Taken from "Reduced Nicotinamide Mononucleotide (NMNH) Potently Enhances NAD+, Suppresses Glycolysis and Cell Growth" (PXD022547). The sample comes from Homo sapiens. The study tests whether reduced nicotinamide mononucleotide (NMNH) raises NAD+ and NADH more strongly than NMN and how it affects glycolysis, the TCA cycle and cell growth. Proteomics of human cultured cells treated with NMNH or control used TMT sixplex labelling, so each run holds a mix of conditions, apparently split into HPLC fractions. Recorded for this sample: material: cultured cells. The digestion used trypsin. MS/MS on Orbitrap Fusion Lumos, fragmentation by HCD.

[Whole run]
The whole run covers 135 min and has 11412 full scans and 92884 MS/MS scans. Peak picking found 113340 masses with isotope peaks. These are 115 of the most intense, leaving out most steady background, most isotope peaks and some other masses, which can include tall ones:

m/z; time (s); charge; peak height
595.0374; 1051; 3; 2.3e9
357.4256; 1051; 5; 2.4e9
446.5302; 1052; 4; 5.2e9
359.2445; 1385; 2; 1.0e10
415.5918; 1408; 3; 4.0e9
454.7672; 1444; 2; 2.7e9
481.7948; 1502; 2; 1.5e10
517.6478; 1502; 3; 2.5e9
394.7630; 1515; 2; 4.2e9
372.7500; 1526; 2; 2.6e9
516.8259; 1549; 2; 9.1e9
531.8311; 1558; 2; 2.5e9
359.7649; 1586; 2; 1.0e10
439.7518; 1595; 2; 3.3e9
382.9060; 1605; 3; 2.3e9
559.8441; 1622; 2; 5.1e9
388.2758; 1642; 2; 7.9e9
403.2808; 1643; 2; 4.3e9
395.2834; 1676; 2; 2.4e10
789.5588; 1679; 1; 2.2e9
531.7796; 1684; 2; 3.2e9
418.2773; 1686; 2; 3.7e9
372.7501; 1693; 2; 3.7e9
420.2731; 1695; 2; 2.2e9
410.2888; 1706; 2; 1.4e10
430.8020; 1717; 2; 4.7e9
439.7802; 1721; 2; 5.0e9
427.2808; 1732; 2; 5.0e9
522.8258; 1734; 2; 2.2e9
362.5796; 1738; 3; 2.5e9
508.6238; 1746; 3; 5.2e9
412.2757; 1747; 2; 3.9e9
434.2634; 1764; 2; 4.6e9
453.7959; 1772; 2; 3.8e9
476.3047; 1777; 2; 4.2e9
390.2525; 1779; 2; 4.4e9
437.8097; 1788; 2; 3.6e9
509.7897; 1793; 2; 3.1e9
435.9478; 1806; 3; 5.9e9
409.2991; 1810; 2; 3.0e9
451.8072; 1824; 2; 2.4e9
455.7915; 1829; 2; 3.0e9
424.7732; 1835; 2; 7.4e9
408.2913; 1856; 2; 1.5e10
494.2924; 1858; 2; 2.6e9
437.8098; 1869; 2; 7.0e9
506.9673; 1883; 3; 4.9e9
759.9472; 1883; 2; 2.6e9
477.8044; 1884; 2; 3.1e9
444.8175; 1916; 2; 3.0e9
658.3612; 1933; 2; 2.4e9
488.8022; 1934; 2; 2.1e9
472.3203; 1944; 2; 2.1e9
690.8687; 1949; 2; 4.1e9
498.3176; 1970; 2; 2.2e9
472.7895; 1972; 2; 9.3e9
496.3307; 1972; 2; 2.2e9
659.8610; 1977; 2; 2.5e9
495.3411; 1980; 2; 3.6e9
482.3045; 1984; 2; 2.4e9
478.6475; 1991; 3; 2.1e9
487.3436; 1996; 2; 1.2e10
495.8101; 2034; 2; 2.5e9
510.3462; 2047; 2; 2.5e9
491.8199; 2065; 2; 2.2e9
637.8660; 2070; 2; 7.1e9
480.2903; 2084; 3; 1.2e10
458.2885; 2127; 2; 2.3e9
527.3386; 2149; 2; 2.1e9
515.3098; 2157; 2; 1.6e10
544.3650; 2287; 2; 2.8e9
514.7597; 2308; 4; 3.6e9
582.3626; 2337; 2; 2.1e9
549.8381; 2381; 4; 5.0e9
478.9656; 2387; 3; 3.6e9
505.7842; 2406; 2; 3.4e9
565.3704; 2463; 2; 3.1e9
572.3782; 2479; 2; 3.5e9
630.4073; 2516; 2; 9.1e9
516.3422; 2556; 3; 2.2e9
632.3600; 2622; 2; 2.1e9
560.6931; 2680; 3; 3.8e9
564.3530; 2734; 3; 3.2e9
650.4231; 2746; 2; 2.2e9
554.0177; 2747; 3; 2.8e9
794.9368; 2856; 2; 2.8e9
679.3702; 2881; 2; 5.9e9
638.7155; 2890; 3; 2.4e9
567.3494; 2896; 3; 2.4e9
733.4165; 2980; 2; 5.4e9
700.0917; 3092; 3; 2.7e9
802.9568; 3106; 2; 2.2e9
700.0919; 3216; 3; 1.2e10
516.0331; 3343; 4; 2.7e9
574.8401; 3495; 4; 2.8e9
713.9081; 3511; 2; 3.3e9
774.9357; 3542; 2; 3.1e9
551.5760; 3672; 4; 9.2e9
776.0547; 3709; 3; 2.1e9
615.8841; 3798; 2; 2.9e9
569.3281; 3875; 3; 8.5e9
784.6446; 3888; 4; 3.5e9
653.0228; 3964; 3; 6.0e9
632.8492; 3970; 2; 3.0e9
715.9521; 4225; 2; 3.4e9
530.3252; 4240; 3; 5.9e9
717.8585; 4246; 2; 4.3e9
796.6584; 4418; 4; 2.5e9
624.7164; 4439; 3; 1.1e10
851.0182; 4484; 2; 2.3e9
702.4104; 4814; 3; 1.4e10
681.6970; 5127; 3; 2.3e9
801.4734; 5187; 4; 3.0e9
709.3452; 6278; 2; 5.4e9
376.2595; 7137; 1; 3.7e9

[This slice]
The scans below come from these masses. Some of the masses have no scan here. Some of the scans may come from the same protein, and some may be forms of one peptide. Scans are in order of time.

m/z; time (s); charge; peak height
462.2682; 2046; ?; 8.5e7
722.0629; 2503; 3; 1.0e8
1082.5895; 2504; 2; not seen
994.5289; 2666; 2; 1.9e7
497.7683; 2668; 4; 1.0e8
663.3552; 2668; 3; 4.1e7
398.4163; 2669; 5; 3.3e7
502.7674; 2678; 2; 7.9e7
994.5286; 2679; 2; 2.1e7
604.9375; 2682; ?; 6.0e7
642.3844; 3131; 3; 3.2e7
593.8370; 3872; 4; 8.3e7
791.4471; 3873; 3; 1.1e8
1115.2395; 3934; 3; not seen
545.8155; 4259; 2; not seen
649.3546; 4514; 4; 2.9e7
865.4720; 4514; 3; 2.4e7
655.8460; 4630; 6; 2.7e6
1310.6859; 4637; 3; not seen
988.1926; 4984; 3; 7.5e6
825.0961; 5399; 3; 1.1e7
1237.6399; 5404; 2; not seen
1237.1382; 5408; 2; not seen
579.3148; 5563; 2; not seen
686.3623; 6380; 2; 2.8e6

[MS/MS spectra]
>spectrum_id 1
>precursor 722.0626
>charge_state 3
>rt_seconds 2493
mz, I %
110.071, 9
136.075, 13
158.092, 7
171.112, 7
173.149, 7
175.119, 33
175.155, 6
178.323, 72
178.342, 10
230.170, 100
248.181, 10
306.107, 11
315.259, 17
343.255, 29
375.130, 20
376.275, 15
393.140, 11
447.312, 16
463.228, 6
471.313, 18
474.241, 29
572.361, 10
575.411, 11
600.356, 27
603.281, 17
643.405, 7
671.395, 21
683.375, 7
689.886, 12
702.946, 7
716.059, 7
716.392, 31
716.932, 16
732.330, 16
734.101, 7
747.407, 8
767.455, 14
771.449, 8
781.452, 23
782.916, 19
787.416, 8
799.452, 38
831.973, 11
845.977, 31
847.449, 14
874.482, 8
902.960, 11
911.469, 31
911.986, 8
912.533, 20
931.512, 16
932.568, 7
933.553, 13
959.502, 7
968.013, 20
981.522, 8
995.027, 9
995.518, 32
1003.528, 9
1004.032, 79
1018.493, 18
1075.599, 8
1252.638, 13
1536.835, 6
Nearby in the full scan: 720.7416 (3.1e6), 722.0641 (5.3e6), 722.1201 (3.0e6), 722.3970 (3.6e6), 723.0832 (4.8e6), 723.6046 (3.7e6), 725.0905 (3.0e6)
Marked peaks: 175.119 -> y1, 474.241 -> y4, 603.281 -> y5, 732.330 -> y6, 1252.638 -> y8, 683.375 -> y9^2, 747.407 -> y10^2, 782.916 -> y11^2, 847.449 -> y12^2, 911.469 -> y13^2, 343.255 -> b1, 471.313 -> b2, 600.356 -> b3, 671.395 -> b4, 799.452 -> b5, 912.533 -> b6, 1075.599 -> b7, 716.932 -> b8^2, 781.452 -> b9^2, 845.977 -> b10^2, 874.482 -> b11^2, 931.512 -> b12^2, 158.092 -> y1-NH3, 902.960 -> y13-NH3^2, 315.259 -> a1, 572.361 -> a3, 716.059 -> precursor-H2O^3, 716.392 -> precursor-NH3^3, 136.075 -> imm(Y), 230.170 -> whole tag
Match: [TMT6plex]-LQEAQLYK[TMT6plex]EEGNQR
Conf.: 0.99

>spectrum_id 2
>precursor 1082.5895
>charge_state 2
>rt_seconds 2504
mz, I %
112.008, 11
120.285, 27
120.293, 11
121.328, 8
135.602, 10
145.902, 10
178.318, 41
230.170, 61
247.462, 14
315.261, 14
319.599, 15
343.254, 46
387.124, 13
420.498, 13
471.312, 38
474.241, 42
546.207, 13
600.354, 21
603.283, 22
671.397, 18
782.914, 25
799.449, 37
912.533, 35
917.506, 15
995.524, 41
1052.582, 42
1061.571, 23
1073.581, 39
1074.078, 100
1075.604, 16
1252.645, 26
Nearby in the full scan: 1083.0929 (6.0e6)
The same neutral mass as scan 1, in a different charge state and at about the same time. Recurring here: that scan's b4, b5, b6, b7, y4, y5, y8 and y11^2.
Marked peaks: 474.241 -> y4, 603.283 -> y5, 1252.645 -> y8, 782.914 -> y11^2, 343.254 -> b1, 471.312 -> b2, 600.354 -> b3, 671.397 -> b4, 799.449 -> b5, 912.533 -> b6, 1075.604 -> b7, 315.261 -> a1, 1073.581 -> precursor-H2O^2, 1074.078 -> precursor-NH3^2, 230.170 -> whole tag
Match: [TMT6plex]-LQEAQLYK[TMT6plex]EEGNQR
Conf.: 0.99

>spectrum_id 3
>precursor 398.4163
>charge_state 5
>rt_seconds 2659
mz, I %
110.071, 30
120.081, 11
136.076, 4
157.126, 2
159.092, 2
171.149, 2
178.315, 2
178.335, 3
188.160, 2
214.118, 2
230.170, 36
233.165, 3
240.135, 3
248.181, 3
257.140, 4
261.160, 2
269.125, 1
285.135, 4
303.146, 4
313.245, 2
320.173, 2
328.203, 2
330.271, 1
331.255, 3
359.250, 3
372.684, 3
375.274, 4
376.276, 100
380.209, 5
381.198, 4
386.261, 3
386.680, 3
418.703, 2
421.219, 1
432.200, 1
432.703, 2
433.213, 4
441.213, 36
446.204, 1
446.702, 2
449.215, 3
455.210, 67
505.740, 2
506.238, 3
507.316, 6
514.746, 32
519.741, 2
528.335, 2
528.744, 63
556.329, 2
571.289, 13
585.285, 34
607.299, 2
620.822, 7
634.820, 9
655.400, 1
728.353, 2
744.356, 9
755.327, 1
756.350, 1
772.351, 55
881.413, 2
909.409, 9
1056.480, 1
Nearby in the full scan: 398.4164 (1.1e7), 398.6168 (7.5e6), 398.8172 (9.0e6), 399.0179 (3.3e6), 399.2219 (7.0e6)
Marked peaks: 376.276 -> y1, 507.316 -> y2, 320.173 -> b2, 449.215 -> b3, 772.351 -> b5, 386.680 -> b5^2, 909.409 -> b6, 455.210 -> b6^2, 1056.480 -> b7, 528.744 -> b7^2, 585.285 -> b8^2, 634.820 -> b9^2, 359.250 -> y1-NH3, 303.146 -> b2-NH3, 755.327 -> b5-NH3, 446.204 -> b6-H2O^2, 519.741 -> b7-H2O^2, 421.219 -> a3, 744.356 -> a5, 881.413 -> a6, 214.118 -> int(VN), 233.165 -> int(FL-CO), 257.140 -> int(HF-CO), 261.160 -> int(FL), 285.135 -> int(HF), 110.071 -> imm(H), 120.081 -> imm(F), 136.076 -> imm(Y), 159.092 -> imm(W), 230.170 -> whole tag, 446.702 -> b6-H2O^2+i
Match: YREWHHFLVVNMK[TMT6plex]
Conf.: 0.99

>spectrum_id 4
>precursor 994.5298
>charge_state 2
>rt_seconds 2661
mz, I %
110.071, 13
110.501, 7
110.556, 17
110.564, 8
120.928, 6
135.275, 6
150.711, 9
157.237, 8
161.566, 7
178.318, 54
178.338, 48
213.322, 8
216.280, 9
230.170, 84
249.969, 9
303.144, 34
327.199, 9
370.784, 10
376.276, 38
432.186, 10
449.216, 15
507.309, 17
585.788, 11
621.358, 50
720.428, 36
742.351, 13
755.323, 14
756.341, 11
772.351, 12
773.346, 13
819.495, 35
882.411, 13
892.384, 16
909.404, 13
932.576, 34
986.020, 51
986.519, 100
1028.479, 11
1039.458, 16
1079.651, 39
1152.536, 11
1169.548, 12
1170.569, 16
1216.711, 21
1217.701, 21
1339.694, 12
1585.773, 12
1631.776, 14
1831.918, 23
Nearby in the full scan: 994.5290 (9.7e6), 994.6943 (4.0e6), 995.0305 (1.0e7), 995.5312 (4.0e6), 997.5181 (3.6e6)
The same neutral mass as scan 3, at another charge and at about the same time. Shared peaks include that scan's b3, b5, b6, y1 and y2.
Marked peaks: 376.276 -> y1, 507.309 -> y2, 621.358 -> y3, 720.428 -> y4, 819.495 -> y5, 932.576 -> y6, 1079.651 -> y7, 1216.711 -> y8, 449.216 -> b3, 772.351 -> b5, 909.404 -> b6, 1169.548 -> b8, 303.144 -> b2-NH3, 432.186 -> b3-NH3, 755.323 -> b5-NH3, 892.384 -> b6-NH3, 1039.458 -> b7-NH3, 1152.536 -> b8-NH3, 986.020 -> precursor-NH3^2, 110.071 -> imm(H), 230.170 -> whole tag, 986.519 -> precursor-NH3^2+i
Match: YREWHHFLVVNMK[TMT6plex]
Conf.: 0.99

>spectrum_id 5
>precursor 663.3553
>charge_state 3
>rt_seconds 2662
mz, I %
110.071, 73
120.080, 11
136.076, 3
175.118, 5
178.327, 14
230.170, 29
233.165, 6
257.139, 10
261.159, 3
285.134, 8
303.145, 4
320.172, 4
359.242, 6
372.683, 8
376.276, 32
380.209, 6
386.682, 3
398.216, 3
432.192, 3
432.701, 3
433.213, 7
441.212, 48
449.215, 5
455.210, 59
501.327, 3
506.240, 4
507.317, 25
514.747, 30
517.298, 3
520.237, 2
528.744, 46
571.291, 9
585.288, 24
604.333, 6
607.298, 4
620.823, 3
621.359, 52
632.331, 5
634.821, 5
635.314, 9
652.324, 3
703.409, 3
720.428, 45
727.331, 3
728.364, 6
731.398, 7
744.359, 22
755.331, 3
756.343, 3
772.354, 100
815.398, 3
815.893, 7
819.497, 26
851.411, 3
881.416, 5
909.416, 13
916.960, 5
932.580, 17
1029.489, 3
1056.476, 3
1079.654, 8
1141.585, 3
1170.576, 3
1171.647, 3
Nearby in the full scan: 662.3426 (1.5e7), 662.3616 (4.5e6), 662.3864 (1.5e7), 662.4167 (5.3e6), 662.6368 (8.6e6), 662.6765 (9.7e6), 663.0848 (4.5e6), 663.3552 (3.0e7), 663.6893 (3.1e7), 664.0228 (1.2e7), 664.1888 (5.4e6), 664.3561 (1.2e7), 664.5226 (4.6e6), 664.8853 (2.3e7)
The same neutral mass as scan 4, at another charge and at about the same time. Recurring here: scan 4's b6, y1, y2, y3, y4, y5, y6 and y7.
Marked peaks: 376.276 -> y1, 507.317 -> y2, 621.359 -> y3, 720.428 -> y4, 819.497 -> y5, 932.580 -> y6, 1079.654 -> y7, 320.172 -> b2, 449.215 -> b3, 772.354 -> b5, 386.682 -> b5^2, 909.416 -> b6, 455.210 -> b6^2, 1056.476 -> b7, 528.744 -> b7^2, 585.288 -> b8^2, 634.821 -> b9^2, 604.333 -> y3-NH3, 703.409 -> y4-NH3, 303.145 -> b2-NH3, 432.192 -> b3-NH3, 755.331 -> b5-NH3, 744.359 -> a5, 881.416 -> a6, 233.165 -> int(FL-CO), 257.139 -> int(HF-CO), 261.159 -> int(FL), 285.134 -> int(HF), 398.216 -> int(HFL), 110.071 -> imm(H), 120.080 -> imm(F), 136.076 -> imm(Y), 230.170 -> whole tag
Match: YREWHHFLVVNMK[TMT6plex]
Conf.: 0.99

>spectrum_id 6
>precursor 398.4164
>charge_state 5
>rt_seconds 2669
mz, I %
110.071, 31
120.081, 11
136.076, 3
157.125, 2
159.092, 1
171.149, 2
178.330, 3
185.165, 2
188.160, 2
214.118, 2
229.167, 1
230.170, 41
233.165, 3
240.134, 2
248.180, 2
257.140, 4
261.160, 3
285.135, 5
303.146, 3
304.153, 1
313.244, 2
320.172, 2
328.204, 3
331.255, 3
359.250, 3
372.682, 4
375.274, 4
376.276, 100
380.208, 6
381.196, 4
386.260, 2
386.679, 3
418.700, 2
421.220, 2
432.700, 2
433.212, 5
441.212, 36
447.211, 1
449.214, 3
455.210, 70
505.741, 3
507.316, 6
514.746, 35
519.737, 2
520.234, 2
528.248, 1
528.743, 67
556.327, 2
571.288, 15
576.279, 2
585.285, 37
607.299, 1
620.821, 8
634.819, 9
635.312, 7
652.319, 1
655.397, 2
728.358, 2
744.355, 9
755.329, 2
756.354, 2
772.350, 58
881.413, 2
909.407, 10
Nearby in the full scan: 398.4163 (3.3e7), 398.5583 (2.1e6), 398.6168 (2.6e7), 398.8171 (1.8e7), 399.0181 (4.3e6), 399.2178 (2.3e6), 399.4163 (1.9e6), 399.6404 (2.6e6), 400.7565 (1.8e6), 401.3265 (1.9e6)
The same precursor as scan 3 and at about the same time. The peaks in common include that scan's b5^2, b6, b6^2, b7^2, b8^2, b9^2, y1 and y2.
Marked peaks: 376.276 -> y1, 507.316 -> y2, 320.172 -> b2, 449.214 -> b3, 772.350 -> b5, 386.679 -> b5^2, 909.407 -> b6, 455.210 -> b6^2, 528.743 -> b7^2, 585.285 -> b8^2, 634.819 -> b9^2, 359.250 -> y1-NH3, 303.146 -> b2-NH3, 755.329 -> b5-NH3, 519.737 -> b7-H2O^2, 520.234 -> b7-NH3^2, 576.279 -> b8-H2O^2, 421.220 -> a3, 744.355 -> a5, 881.413 -> a6, 214.118 -> int(VN), 233.165 -> int(FL-CO), 257.140 -> int(HF-CO), 261.160 -> int(FL), 285.135 -> int(HF), 110.071 -> imm(H), 120.081 -> imm(F), 136.076 -> imm(Y), 159.092 -> imm(W), 230.170 -> whole tag
Match: YREWHHFLVVNMK[TMT6plex]
Conf.: 0.99

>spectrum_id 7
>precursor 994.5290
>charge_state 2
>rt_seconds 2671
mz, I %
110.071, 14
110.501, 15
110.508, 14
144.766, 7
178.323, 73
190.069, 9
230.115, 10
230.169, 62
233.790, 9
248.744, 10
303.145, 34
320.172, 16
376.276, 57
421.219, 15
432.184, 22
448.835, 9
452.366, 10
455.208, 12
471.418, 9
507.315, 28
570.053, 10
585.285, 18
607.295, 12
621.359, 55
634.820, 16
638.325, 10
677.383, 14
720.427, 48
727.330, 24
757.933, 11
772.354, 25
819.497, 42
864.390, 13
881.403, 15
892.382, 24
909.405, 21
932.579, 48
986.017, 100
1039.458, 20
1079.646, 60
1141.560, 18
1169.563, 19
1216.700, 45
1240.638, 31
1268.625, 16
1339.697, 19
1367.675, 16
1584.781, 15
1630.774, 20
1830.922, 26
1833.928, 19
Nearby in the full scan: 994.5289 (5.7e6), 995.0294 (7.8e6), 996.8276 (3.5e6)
The same neutral mass as scan 5, at another charge and at about the same time. Recurring here: that scan's b9^2, y1, y2, y3, y4, y5, y6 and y7.
Marked peaks: 376.276 -> y1, 507.315 -> y2, 621.359 -> y3, 720.427 -> y4, 819.497 -> y5, 932.579 -> y6, 1079.646 -> y7, 1216.700 -> y8, 677.383 -> y9^2, 320.172 -> b2, 772.354 -> b5, 909.405 -> b6, 455.208 -> b6^2, 1169.563 -> b8, 585.285 -> b8^2, 1268.625 -> b9, 634.820 -> b9^2, 303.145 -> b2-NH3, 432.184 -> b3-NH3, 892.382 -> b6-NH3, 1039.458 -> b7-NH3, 421.219 -> a3, 1240.638 -> a9, 986.017 -> precursor-NH3^2, 110.071 -> imm(H), 230.169 -> whole tag
Match: YREWHHFLVVNMK[TMT6plex]
Conf.: 0.99

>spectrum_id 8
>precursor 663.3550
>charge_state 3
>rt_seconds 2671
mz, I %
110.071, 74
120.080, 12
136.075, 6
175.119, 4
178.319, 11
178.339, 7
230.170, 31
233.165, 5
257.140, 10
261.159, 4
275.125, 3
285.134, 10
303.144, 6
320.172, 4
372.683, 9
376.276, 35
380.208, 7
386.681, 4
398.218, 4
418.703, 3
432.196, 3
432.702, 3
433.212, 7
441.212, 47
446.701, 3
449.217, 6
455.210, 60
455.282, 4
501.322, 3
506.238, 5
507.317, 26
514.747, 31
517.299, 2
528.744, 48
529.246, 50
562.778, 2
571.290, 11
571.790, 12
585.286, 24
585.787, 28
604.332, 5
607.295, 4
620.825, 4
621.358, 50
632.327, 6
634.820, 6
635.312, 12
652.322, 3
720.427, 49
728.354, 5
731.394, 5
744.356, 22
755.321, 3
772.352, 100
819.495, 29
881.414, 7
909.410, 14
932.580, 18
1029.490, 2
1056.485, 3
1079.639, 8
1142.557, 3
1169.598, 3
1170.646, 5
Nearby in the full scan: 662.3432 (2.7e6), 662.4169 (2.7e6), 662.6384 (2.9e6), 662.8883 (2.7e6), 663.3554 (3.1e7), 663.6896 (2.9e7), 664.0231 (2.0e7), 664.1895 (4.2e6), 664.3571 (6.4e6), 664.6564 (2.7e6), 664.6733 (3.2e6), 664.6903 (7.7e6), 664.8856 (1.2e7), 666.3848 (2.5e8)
The same neutral mass as scan 7, at another charge and at about the same time. Recurring here: that scan's b9^2, y1, y2, y3, y4, y5, y6 and y7.
Marked peaks: 376.276 -> y1, 507.317 -> y2, 621.358 -> y3, 720.427 -> y4, 819.495 -> y5, 932.580 -> y6, 1079.639 -> y7, 320.172 -> b2, 449.217 -> b3, 772.352 -> b5, 386.681 -> b5^2, 909.410 -> b6, 455.210 -> b6^2, 1056.485 -> b7, 528.744 -> b7^2, 585.286 -> b8^2, 634.820 -> b9^2, 604.332 -> y3-NH3, 303.144 -> b2-NH3, 755.321 -> b5-NH3, 446.701 -> b6-NH3^2, 744.356 -> a5, 881.414 -> a6, 233.165 -> int(FL-CO), 257.140 -> int(HF-CO), 261.159 -> int(FL), 275.125 -> int(HH), 285.134 -> int(HF), 398.218 -> int(HFL), 110.071 -> imm(H), 120.080 -> imm(F), 136.075 -> imm(Y), 230.170 -> whole tag, 529.246 -> b7^2+i, 585.787 -> b8^2+i
Match: YREWHHFLVVNMK[TMT6plex]
Conf.: 0.99

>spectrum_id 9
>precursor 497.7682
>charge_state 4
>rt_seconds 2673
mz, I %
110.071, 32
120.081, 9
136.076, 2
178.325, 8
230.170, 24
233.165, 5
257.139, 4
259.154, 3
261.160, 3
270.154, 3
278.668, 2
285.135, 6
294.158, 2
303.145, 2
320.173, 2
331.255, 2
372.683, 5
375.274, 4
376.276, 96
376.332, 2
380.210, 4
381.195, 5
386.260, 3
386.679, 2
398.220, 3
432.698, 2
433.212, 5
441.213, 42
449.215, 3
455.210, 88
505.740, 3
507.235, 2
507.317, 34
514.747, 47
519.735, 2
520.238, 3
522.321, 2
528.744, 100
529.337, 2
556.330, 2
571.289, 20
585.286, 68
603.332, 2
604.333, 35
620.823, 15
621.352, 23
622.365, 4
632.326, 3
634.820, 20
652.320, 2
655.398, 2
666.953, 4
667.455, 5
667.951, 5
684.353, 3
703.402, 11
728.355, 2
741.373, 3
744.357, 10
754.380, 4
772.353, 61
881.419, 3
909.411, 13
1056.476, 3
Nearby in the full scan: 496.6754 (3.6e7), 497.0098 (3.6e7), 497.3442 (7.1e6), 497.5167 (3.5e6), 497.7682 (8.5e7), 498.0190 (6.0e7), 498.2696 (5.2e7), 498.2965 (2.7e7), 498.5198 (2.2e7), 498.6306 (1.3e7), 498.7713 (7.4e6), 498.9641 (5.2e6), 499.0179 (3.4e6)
The same neutral mass as scan 7, at another charge and at about the same time. The peaks in common include scan 7's b2, b5, b6, b6^2, b8^2, b9^2, y1 and y2.
Marked peaks: 376.276 -> y1, 507.317 -> y2, 320.173 -> b2, 449.215 -> b3, 772.353 -> b5, 386.679 -> b5^2, 909.411 -> b6, 455.210 -> b6^2, 1056.476 -> b7, 528.744 -> b7^2, 585.286 -> b8^2, 634.820 -> b9^2, 684.353 -> b10^2, 741.373 -> b11^2, 604.333 -> y3-NH3, 703.402 -> y4-NH3, 303.145 -> b2-NH3, 519.735 -> b7-H2O^2, 744.357 -> a5, 881.419 -> a6, 233.165 -> int(FL-CO), 257.139 -> int(HF-CO), 261.160 -> int(FL), 285.135 -> int(HF), 398.220 -> int(HFL), 110.071 -> imm(H), 120.081 -> imm(F), 136.076 -> imm(Y), 230.170 -> whole tag
Match: YREWHHFLVVNMK[TMT6plex]
Conf.: 0.99

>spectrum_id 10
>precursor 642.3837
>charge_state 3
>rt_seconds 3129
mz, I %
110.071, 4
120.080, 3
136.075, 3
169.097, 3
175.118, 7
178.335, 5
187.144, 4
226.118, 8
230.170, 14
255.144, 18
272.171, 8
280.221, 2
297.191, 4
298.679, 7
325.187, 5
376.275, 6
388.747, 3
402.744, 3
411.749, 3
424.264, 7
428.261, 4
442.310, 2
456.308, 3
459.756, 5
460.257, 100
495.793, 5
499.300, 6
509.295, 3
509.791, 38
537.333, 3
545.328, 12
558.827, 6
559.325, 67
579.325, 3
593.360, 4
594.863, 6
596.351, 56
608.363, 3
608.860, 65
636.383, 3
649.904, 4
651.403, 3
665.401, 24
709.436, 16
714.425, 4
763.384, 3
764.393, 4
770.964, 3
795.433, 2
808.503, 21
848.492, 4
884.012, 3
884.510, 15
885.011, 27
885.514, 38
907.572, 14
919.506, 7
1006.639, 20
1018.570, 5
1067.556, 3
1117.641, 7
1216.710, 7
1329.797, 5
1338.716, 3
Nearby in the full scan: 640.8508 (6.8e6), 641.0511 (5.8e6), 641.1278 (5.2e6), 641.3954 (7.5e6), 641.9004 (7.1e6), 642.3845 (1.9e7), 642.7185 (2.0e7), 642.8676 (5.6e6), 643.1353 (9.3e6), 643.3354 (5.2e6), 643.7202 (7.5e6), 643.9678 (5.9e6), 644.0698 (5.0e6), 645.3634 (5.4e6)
Marked peaks: 175.118 -> y1, 272.171 -> y2, 428.261 -> y4, 499.300 -> y5, 596.351 -> y6, 298.679 -> y6^2, 709.436 -> y7, 808.503 -> y8, 907.572 -> y9, 1006.639 -> y10, 1338.716 -> y13, 402.744 -> b3^2, 919.506 -> b4, 460.257 -> b4^2, 1018.570 -> b5, 509.791 -> b5^2, 1117.641 -> b6, 559.325 -> b6^2, 1216.710 -> b7, 608.860 -> b7^2, 1329.797 -> b8, 665.401 -> b8^2, 255.144 -> y2-NH3, 579.325 -> y6-NH3, 636.383 -> precursor-H2O^3, 169.097 -> int(PA), 226.118 -> int(PAG), 325.187 -> int(PAGV), 230.170 -> whole tag
Match: [TMT6plex]-K[TMT6plex]GC[Carbamidomethyl]DVVVIPAGVPR
Conf.: 0.99

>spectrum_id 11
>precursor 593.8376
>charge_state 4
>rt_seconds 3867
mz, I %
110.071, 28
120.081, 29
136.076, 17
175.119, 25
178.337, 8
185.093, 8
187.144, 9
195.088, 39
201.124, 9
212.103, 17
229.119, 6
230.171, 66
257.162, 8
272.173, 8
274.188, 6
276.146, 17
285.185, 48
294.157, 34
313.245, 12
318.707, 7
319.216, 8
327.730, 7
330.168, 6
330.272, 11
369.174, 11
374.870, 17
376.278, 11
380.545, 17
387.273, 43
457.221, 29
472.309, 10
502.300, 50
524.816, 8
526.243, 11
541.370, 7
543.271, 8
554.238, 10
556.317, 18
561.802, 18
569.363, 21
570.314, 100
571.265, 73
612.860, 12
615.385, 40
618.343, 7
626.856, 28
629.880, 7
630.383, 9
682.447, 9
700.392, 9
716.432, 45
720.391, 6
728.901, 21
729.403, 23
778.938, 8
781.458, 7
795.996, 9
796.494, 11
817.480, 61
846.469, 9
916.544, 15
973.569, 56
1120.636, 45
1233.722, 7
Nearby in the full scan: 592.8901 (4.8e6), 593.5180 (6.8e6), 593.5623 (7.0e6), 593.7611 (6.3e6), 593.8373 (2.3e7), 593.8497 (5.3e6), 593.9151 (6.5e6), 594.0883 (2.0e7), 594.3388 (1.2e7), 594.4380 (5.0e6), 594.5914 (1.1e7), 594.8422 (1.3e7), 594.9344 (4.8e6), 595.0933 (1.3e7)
Marked peaks: 175.119 -> y1, 274.188 -> y2, 387.273 -> y3, 502.300 -> y4, 615.385 -> y5, 716.432 -> y6, 817.480 -> y7, 916.544 -> y8, 973.569 -> y9, 1120.636 -> y10, 1233.722 -> y11, 795.996 -> y12^2, 195.088 -> b2, 294.157 -> b3, 457.221 -> b4, 571.265 -> b5, 570.314 -> b8^2, 380.545 -> b8^3, 626.856 -> b9^2, 700.392 -> b10^2, 728.901 -> b11^2, 257.162 -> y2-NH3, 276.146 -> b3-H2O, 554.238 -> b5-NH3, 561.802 -> b8-NH3^2, 618.343 -> b9-NH3^2, 720.391 -> b11-NH3^2, 543.271 -> a5, 201.124 -> int(VT), 212.103 -> int(NP), 229.119 -> int(LD), 330.168 -> int(TLD), 472.309 -> int(NK[TMT6plex]), 569.363 -> int(PNK[TMT6plex]), 682.447 -> int(PNK[TMT6plex]I), 110.071 -> imm(H), 120.081 -> imm(F), 136.076 -> imm(Y), 230.171 -> whole tag, 729.403 -> b11^2+i, 796.494 -> y12^2+i
Match: HGVYNPNK[TMT6plex]IFGVTTLDIVR
Conf.: 0.99

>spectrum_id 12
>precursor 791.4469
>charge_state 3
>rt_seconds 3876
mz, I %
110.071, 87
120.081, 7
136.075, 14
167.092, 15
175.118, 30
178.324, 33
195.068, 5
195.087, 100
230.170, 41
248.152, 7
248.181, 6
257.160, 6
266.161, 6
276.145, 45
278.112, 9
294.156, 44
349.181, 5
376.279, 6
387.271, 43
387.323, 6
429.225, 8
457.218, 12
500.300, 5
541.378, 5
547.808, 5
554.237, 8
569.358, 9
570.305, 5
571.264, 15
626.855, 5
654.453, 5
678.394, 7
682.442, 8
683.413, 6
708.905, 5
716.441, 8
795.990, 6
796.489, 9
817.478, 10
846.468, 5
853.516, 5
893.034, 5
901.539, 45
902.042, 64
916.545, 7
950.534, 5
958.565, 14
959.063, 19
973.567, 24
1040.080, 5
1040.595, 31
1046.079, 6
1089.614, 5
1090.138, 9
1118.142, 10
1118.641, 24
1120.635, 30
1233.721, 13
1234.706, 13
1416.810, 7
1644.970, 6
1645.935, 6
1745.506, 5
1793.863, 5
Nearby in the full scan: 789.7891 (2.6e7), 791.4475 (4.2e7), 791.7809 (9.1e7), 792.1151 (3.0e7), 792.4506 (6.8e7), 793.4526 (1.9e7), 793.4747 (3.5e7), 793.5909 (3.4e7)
Same neutral mass as scan 11, in a different charge state and at about the same time. The peaks in common include that scan's y3, y6, y7, y8, y9, y10, y11 and y12^2.
Marked peaks: 175.118 -> y1, 387.271 -> y3, 716.441 -> y6, 817.478 -> y7, 916.545 -> y8, 973.567 -> y9, 1120.635 -> y10, 1233.721 -> y11, 795.990 -> y12^2, 901.539 -> y14^2, 958.565 -> y15^2, 1040.080 -> y16^2, 1089.614 -> y17^2, 1118.142 -> y18^2, 195.087 -> b2, 294.156 -> b3, 457.218 -> b4, 571.264 -> b5, 570.305 -> b8^2, 626.855 -> b9^2, 257.160 -> y2-NH3, 893.034 -> y14-NH3^2, 276.145 -> b3-H2O, 554.237 -> b5-NH3, 1234.706 -> b9-H2O, 167.092 -> a2, 266.161 -> a3, 429.225 -> a4, 278.112 -> int(YN), 569.358 -> int(PNK[TMT6plex]), 682.442 -> int(PNK[TMT6plex]I), 110.071 -> imm(H), 120.081 -> imm(F), 136.075 -> imm(Y), 230.170 -> whole tag, 796.489 -> y12^2+i, 902.042 -> y14^2+i, 959.063 -> y15^2+i, 1118.641 -> y18^2+i
Match: HGVYNPNK[TMT6plex]IFGVTTLDIVR
Conf.: 0.99

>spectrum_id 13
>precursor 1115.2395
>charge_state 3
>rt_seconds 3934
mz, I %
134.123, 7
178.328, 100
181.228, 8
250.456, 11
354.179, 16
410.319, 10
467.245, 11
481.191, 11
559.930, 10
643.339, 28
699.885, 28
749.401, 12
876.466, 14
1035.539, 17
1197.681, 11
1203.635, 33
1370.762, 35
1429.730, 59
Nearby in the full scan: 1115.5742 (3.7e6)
Marked peaks: 1035.539 -> y10, 1203.635 -> y12, 1429.730 -> y14, 749.401 -> b4, 643.339 -> b10^2, 699.885 -> b11^2, 876.466 -> b14^2, 354.179 -> int(PQQ)
Match: [TMT6plex]-SFREPAPAEALPQQYPEPAPAALC[Carbamidomethyl]GPPPR
Conf.: 0.90

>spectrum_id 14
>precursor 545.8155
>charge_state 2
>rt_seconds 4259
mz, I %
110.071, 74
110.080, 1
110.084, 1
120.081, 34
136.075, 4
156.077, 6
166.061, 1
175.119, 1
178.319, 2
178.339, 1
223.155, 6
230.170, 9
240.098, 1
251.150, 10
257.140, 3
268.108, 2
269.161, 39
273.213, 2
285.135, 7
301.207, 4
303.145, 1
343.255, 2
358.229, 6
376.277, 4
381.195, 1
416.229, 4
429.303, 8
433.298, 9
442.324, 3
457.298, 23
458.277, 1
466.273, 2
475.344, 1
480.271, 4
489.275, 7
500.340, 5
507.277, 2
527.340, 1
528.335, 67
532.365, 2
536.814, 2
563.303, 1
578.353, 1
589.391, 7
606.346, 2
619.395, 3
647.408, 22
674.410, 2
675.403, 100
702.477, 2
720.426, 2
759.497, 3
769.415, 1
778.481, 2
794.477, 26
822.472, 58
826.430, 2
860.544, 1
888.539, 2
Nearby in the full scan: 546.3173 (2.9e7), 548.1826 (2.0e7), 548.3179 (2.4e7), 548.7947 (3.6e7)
Marked peaks: 269.161 -> y2, 416.229 -> y3, 563.303 -> y4, 301.207 -> b1, 358.229 -> b2, 457.298 -> b3, 528.335 -> b4, 675.403 -> b5, 822.472 -> b6, 480.271 -> b7^2, 251.150 -> y2-H2O, 273.213 -> a1, 429.303 -> a3, 500.340 -> a4, 647.408 -> a5, 794.477 -> a6, 536.814 -> precursor-H2O^2, 257.140 -> int(FH-CO), 285.135 -> int(FH), 110.071 -> imm(H), 120.081 -> imm(F), 230.170 -> whole tag
Match: [TMT6plex]-AGVAFFHL
Conf.: 0.99

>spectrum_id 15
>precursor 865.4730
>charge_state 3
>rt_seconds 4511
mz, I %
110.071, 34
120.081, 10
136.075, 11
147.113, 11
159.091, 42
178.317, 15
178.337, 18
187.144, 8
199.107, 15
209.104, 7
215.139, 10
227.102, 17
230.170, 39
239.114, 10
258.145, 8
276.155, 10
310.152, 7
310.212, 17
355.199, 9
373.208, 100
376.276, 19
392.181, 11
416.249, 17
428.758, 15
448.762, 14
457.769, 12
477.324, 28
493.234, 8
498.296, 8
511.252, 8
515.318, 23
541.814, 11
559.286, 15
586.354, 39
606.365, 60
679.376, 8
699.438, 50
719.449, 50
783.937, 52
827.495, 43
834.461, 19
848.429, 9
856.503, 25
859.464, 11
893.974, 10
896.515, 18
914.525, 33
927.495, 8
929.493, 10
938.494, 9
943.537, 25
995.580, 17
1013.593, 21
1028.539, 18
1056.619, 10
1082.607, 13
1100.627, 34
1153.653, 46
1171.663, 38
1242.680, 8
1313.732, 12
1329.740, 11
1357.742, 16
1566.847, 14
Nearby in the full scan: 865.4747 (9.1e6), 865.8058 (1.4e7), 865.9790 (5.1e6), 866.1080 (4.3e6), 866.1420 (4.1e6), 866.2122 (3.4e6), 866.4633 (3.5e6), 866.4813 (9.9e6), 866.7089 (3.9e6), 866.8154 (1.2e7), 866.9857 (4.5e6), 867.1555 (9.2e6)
Marked peaks: 376.276 -> y1, 477.324 -> y2, 606.365 -> y3, 719.449 -> y4, 856.503 -> y5, 428.758 -> y5^2, 943.537 -> y6, 1056.619 -> y7, 1171.663 -> y8, 1242.680 -> y9, 1313.732 -> y10, 1566.847 -> y13, 783.937 -> y13^2, 834.461 -> y14^2, 215.139 -> b2, 927.495 -> b8, 1028.539 -> b9, 938.494 -> b18^2, 1153.653 -> y8-H2O, 893.974 -> y15-H2O^2, 310.212 -> b3-H2O, 929.493 -> b18-H2O^2, 187.144 -> a2, 859.464 -> precursor-H2O^3, 199.107 -> int(TP), 209.104 -> int(AH), 239.114 -> int(HT), 310.152 -> int(AHT), 355.199 -> int(TPGV), 392.181 -> int(LYD), 511.252 -> int(PGVAAD), 110.071 -> imm(H), 136.075 -> imm(Y), 230.170 -> whole tag
Match: LTLYDIAHTPGVAADLSHIETK[TMT6plex]
Conf.: 0.99

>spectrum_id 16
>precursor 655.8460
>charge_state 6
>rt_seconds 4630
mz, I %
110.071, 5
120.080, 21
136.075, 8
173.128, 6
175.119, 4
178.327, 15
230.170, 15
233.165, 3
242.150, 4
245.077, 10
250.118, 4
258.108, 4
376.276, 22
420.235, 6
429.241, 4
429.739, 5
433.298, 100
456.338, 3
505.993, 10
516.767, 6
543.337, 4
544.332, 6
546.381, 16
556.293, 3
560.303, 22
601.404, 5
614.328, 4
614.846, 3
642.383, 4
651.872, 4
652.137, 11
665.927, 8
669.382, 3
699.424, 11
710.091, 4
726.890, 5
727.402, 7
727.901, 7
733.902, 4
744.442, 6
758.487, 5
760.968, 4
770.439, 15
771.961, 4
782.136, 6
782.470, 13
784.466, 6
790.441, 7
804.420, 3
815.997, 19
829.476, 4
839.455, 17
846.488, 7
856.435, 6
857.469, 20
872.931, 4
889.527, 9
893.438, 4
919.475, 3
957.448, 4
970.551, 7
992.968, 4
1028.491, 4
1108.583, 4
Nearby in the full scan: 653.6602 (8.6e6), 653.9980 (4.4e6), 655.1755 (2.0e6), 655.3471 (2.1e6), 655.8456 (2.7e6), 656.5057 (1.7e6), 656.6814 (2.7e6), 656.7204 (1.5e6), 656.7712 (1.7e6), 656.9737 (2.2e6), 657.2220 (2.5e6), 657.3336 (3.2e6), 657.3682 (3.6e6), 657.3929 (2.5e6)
Marked peaks: 376.276 -> y1, 433.298 -> y2, 546.381 -> y3, 889.527 -> y6, 560.303 -> b3, 770.439 -> b5, 857.469 -> b6, 970.551 -> b7, 839.455 -> b6-H2O, 829.476 -> a6, 242.150 -> int(LQ), 245.077 -> int(DE), 258.108 -> int(QE), 110.071 -> imm(H), 136.075 -> imm(Y), 230.170 -> whole tag
Match: [TMT6plex]-WSGPLSLQEVDEQPQHPLHVTYAGAAVDELGK[TMT6plex]
Conf.: 0.90

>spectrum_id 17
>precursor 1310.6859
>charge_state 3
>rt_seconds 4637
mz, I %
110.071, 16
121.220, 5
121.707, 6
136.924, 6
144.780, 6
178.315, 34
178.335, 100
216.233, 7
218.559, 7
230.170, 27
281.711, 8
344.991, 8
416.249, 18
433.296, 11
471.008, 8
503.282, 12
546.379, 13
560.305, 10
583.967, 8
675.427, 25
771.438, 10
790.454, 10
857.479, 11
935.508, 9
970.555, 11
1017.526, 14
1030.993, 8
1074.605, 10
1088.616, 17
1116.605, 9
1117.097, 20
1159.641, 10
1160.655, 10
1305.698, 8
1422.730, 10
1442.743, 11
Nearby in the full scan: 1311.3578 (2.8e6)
The same neutral mass as scan 16, in a different charge state and at about the same time. Recurring here: scan 16's b3, b6, b7, y2 and y3.
Marked peaks: 433.296 -> y2, 546.379 -> y3, 675.427 -> y4, 790.454 -> y5, 1088.616 -> y9, 1159.641 -> y10, 935.508 -> y16^2, 1116.605 -> y19^2, 416.249 -> b1, 503.282 -> b2, 560.305 -> b3, 857.479 -> b6, 970.555 -> b7, 1305.698 -> y11-NH3, 110.071 -> imm(H), 230.170 -> whole tag, 1117.097 -> y19^2+i, 1160.655 -> y10+i
Match: [TMT6plex]-WSGPLSLQEVDEQPQHPLHVTYAGAAVDELGK[TMT6plex]
Conf.: 0.90

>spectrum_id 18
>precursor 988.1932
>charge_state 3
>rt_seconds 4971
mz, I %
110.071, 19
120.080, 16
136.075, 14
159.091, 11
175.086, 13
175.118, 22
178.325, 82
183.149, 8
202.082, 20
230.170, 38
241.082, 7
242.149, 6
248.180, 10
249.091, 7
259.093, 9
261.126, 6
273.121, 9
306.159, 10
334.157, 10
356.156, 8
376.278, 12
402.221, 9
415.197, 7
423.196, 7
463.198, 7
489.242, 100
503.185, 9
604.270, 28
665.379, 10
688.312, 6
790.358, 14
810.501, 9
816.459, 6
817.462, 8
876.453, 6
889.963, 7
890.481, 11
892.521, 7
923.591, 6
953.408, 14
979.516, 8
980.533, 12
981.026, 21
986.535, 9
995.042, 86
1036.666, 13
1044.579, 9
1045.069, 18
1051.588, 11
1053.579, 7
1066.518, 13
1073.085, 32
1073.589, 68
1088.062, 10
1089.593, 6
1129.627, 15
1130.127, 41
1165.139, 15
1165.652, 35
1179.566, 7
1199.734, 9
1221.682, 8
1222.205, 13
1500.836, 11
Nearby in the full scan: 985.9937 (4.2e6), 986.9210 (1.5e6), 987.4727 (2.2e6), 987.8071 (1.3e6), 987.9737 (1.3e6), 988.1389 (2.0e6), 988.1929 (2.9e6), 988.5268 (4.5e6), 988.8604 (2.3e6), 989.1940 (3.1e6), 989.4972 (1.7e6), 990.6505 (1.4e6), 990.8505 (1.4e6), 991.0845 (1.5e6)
Marked peaks: nothing assigned
Match: unassigned

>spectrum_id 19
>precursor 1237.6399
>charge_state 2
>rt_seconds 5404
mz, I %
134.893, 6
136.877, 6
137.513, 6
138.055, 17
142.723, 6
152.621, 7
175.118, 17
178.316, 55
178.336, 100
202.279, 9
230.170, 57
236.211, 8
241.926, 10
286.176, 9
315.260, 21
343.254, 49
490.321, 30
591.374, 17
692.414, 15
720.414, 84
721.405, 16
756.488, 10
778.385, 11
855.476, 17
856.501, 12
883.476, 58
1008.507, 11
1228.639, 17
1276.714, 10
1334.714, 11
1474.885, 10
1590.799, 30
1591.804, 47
Marked peaks: 175.118 -> y1, 1276.714 -> y13, 1590.799 -> y16, 343.254 -> b1, 490.321 -> b2, 591.374 -> b3, 720.414 -> b4, 883.476 -> b5, 315.260 -> a1, 692.414 -> a4, 855.476 -> a5, 1228.639 -> precursor-NH3^2, 230.170 -> whole tag, 1591.804 -> y16+i
Match: [TMT6plex]-LFTEYPC[Carbamidomethyl]GSGNVYAGVLAVAR selected as M+1
Conf.: 0.90

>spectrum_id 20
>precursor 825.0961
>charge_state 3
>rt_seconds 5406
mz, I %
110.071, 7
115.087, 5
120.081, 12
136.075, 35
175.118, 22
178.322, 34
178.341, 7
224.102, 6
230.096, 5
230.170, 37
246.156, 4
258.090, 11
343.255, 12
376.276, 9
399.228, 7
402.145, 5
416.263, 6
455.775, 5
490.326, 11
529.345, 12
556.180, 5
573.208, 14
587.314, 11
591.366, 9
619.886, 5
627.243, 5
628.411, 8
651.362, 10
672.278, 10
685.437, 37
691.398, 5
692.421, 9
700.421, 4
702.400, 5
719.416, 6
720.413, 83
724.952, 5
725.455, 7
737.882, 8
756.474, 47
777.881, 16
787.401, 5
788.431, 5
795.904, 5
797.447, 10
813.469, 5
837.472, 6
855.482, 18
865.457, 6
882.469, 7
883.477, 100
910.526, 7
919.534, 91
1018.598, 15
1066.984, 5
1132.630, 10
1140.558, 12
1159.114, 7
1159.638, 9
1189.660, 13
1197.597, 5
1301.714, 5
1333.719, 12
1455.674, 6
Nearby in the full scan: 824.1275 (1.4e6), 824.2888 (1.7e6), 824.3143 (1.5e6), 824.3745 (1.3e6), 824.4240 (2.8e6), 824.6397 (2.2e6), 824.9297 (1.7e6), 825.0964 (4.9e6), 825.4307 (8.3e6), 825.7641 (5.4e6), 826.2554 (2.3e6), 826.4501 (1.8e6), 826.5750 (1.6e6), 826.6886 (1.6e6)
Marked peaks: 175.118 -> y1, 246.156 -> y2, 416.263 -> y4, 529.345 -> y5, 628.411 -> y6, 685.437 -> y7, 756.474 -> y8, 919.534 -> y9, 1018.598 -> y10, 1132.630 -> y11, 1189.660 -> y12, 1333.719 -> y14, 795.904 -> y16^2, 343.255 -> b1, 490.326 -> b2, 591.366 -> b3, 720.413 -> b4, 883.477 -> b5, 1140.558 -> b7, 1197.597 -> b8, 1455.674 -> b11, 399.228 -> y4-NH3, 787.401 -> y16-NH3^2, 702.400 -> b4-H2O, 865.457 -> b5-H2O, 692.421 -> a4, 855.482 -> a5, 230.096 -> int(PC[Carbamidomethyl]-CO), 258.090 -> int(PC[Carbamidomethyl]), 402.145 -> int(PC[Carbamidomethyl]GS), 573.208 -> int(PC[Carbamidomethyl]GSGN), 120.081 -> imm(F), 136.075 -> imm(Y), 230.170 -> whole tag
Match: [TMT6plex]-LFTEYPC[Carbamidomethyl]GSGNVYAGVLAVAR
Conf.: 0.99

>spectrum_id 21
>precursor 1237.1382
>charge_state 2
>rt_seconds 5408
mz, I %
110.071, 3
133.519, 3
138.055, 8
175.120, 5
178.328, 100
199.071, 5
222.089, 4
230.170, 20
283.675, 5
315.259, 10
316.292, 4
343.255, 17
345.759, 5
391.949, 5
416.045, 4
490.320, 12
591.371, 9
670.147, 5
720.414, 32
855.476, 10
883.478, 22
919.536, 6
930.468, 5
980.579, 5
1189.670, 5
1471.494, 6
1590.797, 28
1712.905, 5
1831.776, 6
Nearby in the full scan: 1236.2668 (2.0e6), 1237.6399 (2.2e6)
Same neutral mass as scan 20, in a different charge state and at about the same time. Shared peaks include that scan's b1, b2, b3, b4, b5, y1, y9 and y12.
Marked peaks: 175.120 -> y1, 919.536 -> y9, 1189.670 -> y12, 1590.797 -> y16, 343.255 -> b1, 490.320 -> b2, 591.371 -> b3, 720.414 -> b4, 883.478 -> b5, 315.259 -> a1, 855.476 -> a5, 230.170 -> whole tag
Match: [TMT6plex]-LFTEYPC[Carbamidomethyl]GSGNVYAGVLAVAR
Conf.: 0.90

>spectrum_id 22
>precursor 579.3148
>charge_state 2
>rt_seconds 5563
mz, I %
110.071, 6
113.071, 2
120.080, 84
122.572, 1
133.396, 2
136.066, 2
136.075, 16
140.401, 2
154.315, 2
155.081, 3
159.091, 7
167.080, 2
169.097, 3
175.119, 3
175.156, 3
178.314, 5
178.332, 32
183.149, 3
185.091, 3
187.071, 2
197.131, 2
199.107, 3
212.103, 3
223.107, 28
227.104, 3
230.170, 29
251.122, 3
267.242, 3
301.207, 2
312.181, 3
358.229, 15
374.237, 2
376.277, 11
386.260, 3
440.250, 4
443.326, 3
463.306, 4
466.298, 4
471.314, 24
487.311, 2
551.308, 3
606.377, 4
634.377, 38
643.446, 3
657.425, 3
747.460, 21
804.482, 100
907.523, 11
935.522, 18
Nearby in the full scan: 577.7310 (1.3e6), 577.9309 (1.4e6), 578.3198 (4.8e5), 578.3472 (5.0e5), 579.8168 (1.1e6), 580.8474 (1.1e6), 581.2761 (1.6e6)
Marked peaks: 223.107 -> y2, 358.229 -> b1, 471.314 -> b2, 634.377 -> b3, 747.460 -> b4, 804.482 -> b5, 935.522 -> b6, 606.377 -> a3, 907.523 -> a6, 120.080 -> imm(F), 136.075 -> imm(Y), 230.170 -> whole tag
Match: [TMT6plex]-QLYLGMFG
Conf.: 0.99

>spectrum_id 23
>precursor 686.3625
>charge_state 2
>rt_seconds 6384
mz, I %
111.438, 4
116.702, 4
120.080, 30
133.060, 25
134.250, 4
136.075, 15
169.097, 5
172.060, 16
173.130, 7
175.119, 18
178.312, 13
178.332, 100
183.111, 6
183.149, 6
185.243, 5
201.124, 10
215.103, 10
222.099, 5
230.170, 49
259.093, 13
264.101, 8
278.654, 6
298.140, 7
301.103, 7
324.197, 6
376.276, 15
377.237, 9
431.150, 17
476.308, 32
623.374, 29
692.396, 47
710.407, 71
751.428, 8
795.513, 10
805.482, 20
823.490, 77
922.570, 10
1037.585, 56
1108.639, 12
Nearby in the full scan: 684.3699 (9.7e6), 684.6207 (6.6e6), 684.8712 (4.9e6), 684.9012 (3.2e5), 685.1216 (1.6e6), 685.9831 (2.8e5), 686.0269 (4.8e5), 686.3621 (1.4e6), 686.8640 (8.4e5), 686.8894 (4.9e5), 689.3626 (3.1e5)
Marked peaks: 133.060 -> y1, 264.101 -> y2, 377.237 -> b1, 476.308 -> b2, 623.374 -> b3, 710.407 -> b4, 823.490 -> b5, 922.570 -> b6, 1037.585 -> b7, 692.396 -> b4-H2O, 805.482 -> b5-H2O, 173.130 -> int(SL-CO), 183.111 -> int(SL-H2O), 201.124 -> int(SL), 215.103 -> int(VD), 120.080 -> imm(F), 230.170 -> whole tag
Match: [TMT6plex]-FVFSLVDAMN
Conf.: 0.99

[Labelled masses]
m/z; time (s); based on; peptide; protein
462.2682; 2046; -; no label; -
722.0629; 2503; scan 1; [TMT6plex]-LQEAQLYK[TMT6plex]EEGNQR; TTC9C
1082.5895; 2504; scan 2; [TMT6plex]-LQEAQLYK[TMT6plex]EEGNQR; TTC9C
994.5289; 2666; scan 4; YREWHHFLVVNMK[TMT6plex]; PEBP1
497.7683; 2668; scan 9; YREWHHFLVVNMK[TMT6plex]; PEBP1
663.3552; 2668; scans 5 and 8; YREWHHFLVVNMK[TMT6plex]; PEBP1
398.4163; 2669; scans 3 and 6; YREWHHFLVVNMK[TMT6plex]; PEBP1
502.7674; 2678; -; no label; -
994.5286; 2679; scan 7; YREWHHFLVVNMK[TMT6plex]; PEBP1
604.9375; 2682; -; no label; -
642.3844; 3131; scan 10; [TMT6plex]-K[TMT6plex]GC[Carbamidomethyl]DVVVIPAGVPR; MDH2
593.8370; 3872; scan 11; HGVYNPNK[TMT6plex]IFGVTTLDIVR; MDH2
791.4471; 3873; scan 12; HGVYNPNK[TMT6plex]IFGVTTLDIVR; MDH2
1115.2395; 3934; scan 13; [TMT6plex]-SFREPAPAEALPQQYPEPAPAALC[Carbamidomethyl]GPPPR; IRF2BP1
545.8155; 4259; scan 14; [TMT6plex]-AGVAFFHL; TTC9C
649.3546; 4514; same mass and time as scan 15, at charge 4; LTLYDIAHTPGVAADLSHIETK[TMT6plex]; MDH2
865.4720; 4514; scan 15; LTLYDIAHTPGVAADLSHIETK[TMT6plex]; MDH2
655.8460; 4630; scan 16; [TMT6plex]-WSGPLSLQEVDEQPQHPLHVTYAGAAVDELGK[TMT6plex]; PEBP1
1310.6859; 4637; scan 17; [TMT6plex]-WSGPLSLQEVDEQPQHPLHVTYAGAAVDELGK[TMT6plex]; PEBP1
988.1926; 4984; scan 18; no label; -
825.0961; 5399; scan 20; [TMT6plex]-LFTEYPC[Carbamidomethyl]GSGNVYAGVLAVAR; IRF2BP1
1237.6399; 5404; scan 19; [TMT6plex]-LFTEYPC[Carbamidomethyl]GSGNVYAGVLAVAR selected as M+1; IRF2BP1
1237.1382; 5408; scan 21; [TMT6plex]-LFTEYPC[Carbamidomethyl]GSGNVYAGVLAVAR; IRF2BP1
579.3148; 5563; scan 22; [TMT6plex]-QLYLGMFG; TTC9C
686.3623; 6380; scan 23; [TMT6plex]-FVFSLVDAMN; MDH2

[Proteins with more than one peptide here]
- Scans 1, 2, 14 and 22: 3 peptides of Tetratricopeptide repeat protein 9C (TTC9C, Q8N5M4). These scans cover residues 5-18, 114-121 and 164-171 of its 171 residues.
- Scans 3, 4, 5, 6, 7, 8, 9, 16 and 17: 2 peptides of Phosphatidylethanolamine-binding protein 1 (PEBP1, P30086). These scans cover residues 8-39 and 81-93 of its 187 residues.
- Scans 10, 11, 12, 15 and 23: 4 peptides of Malate dehydrogenase, mitochondrial (MDH2, P40926). These scans cover residues 53-74, 91-104, 158-176 and 258-267 of its 338 residues.
- Scans 13, 19, 20 and 21: 2 peptides of Interferon regulatory factor 2-binding protein 1 (IRF2BP1, Q8IU81). These scans cover residues 274-294 and 340-368 of its 584 residues.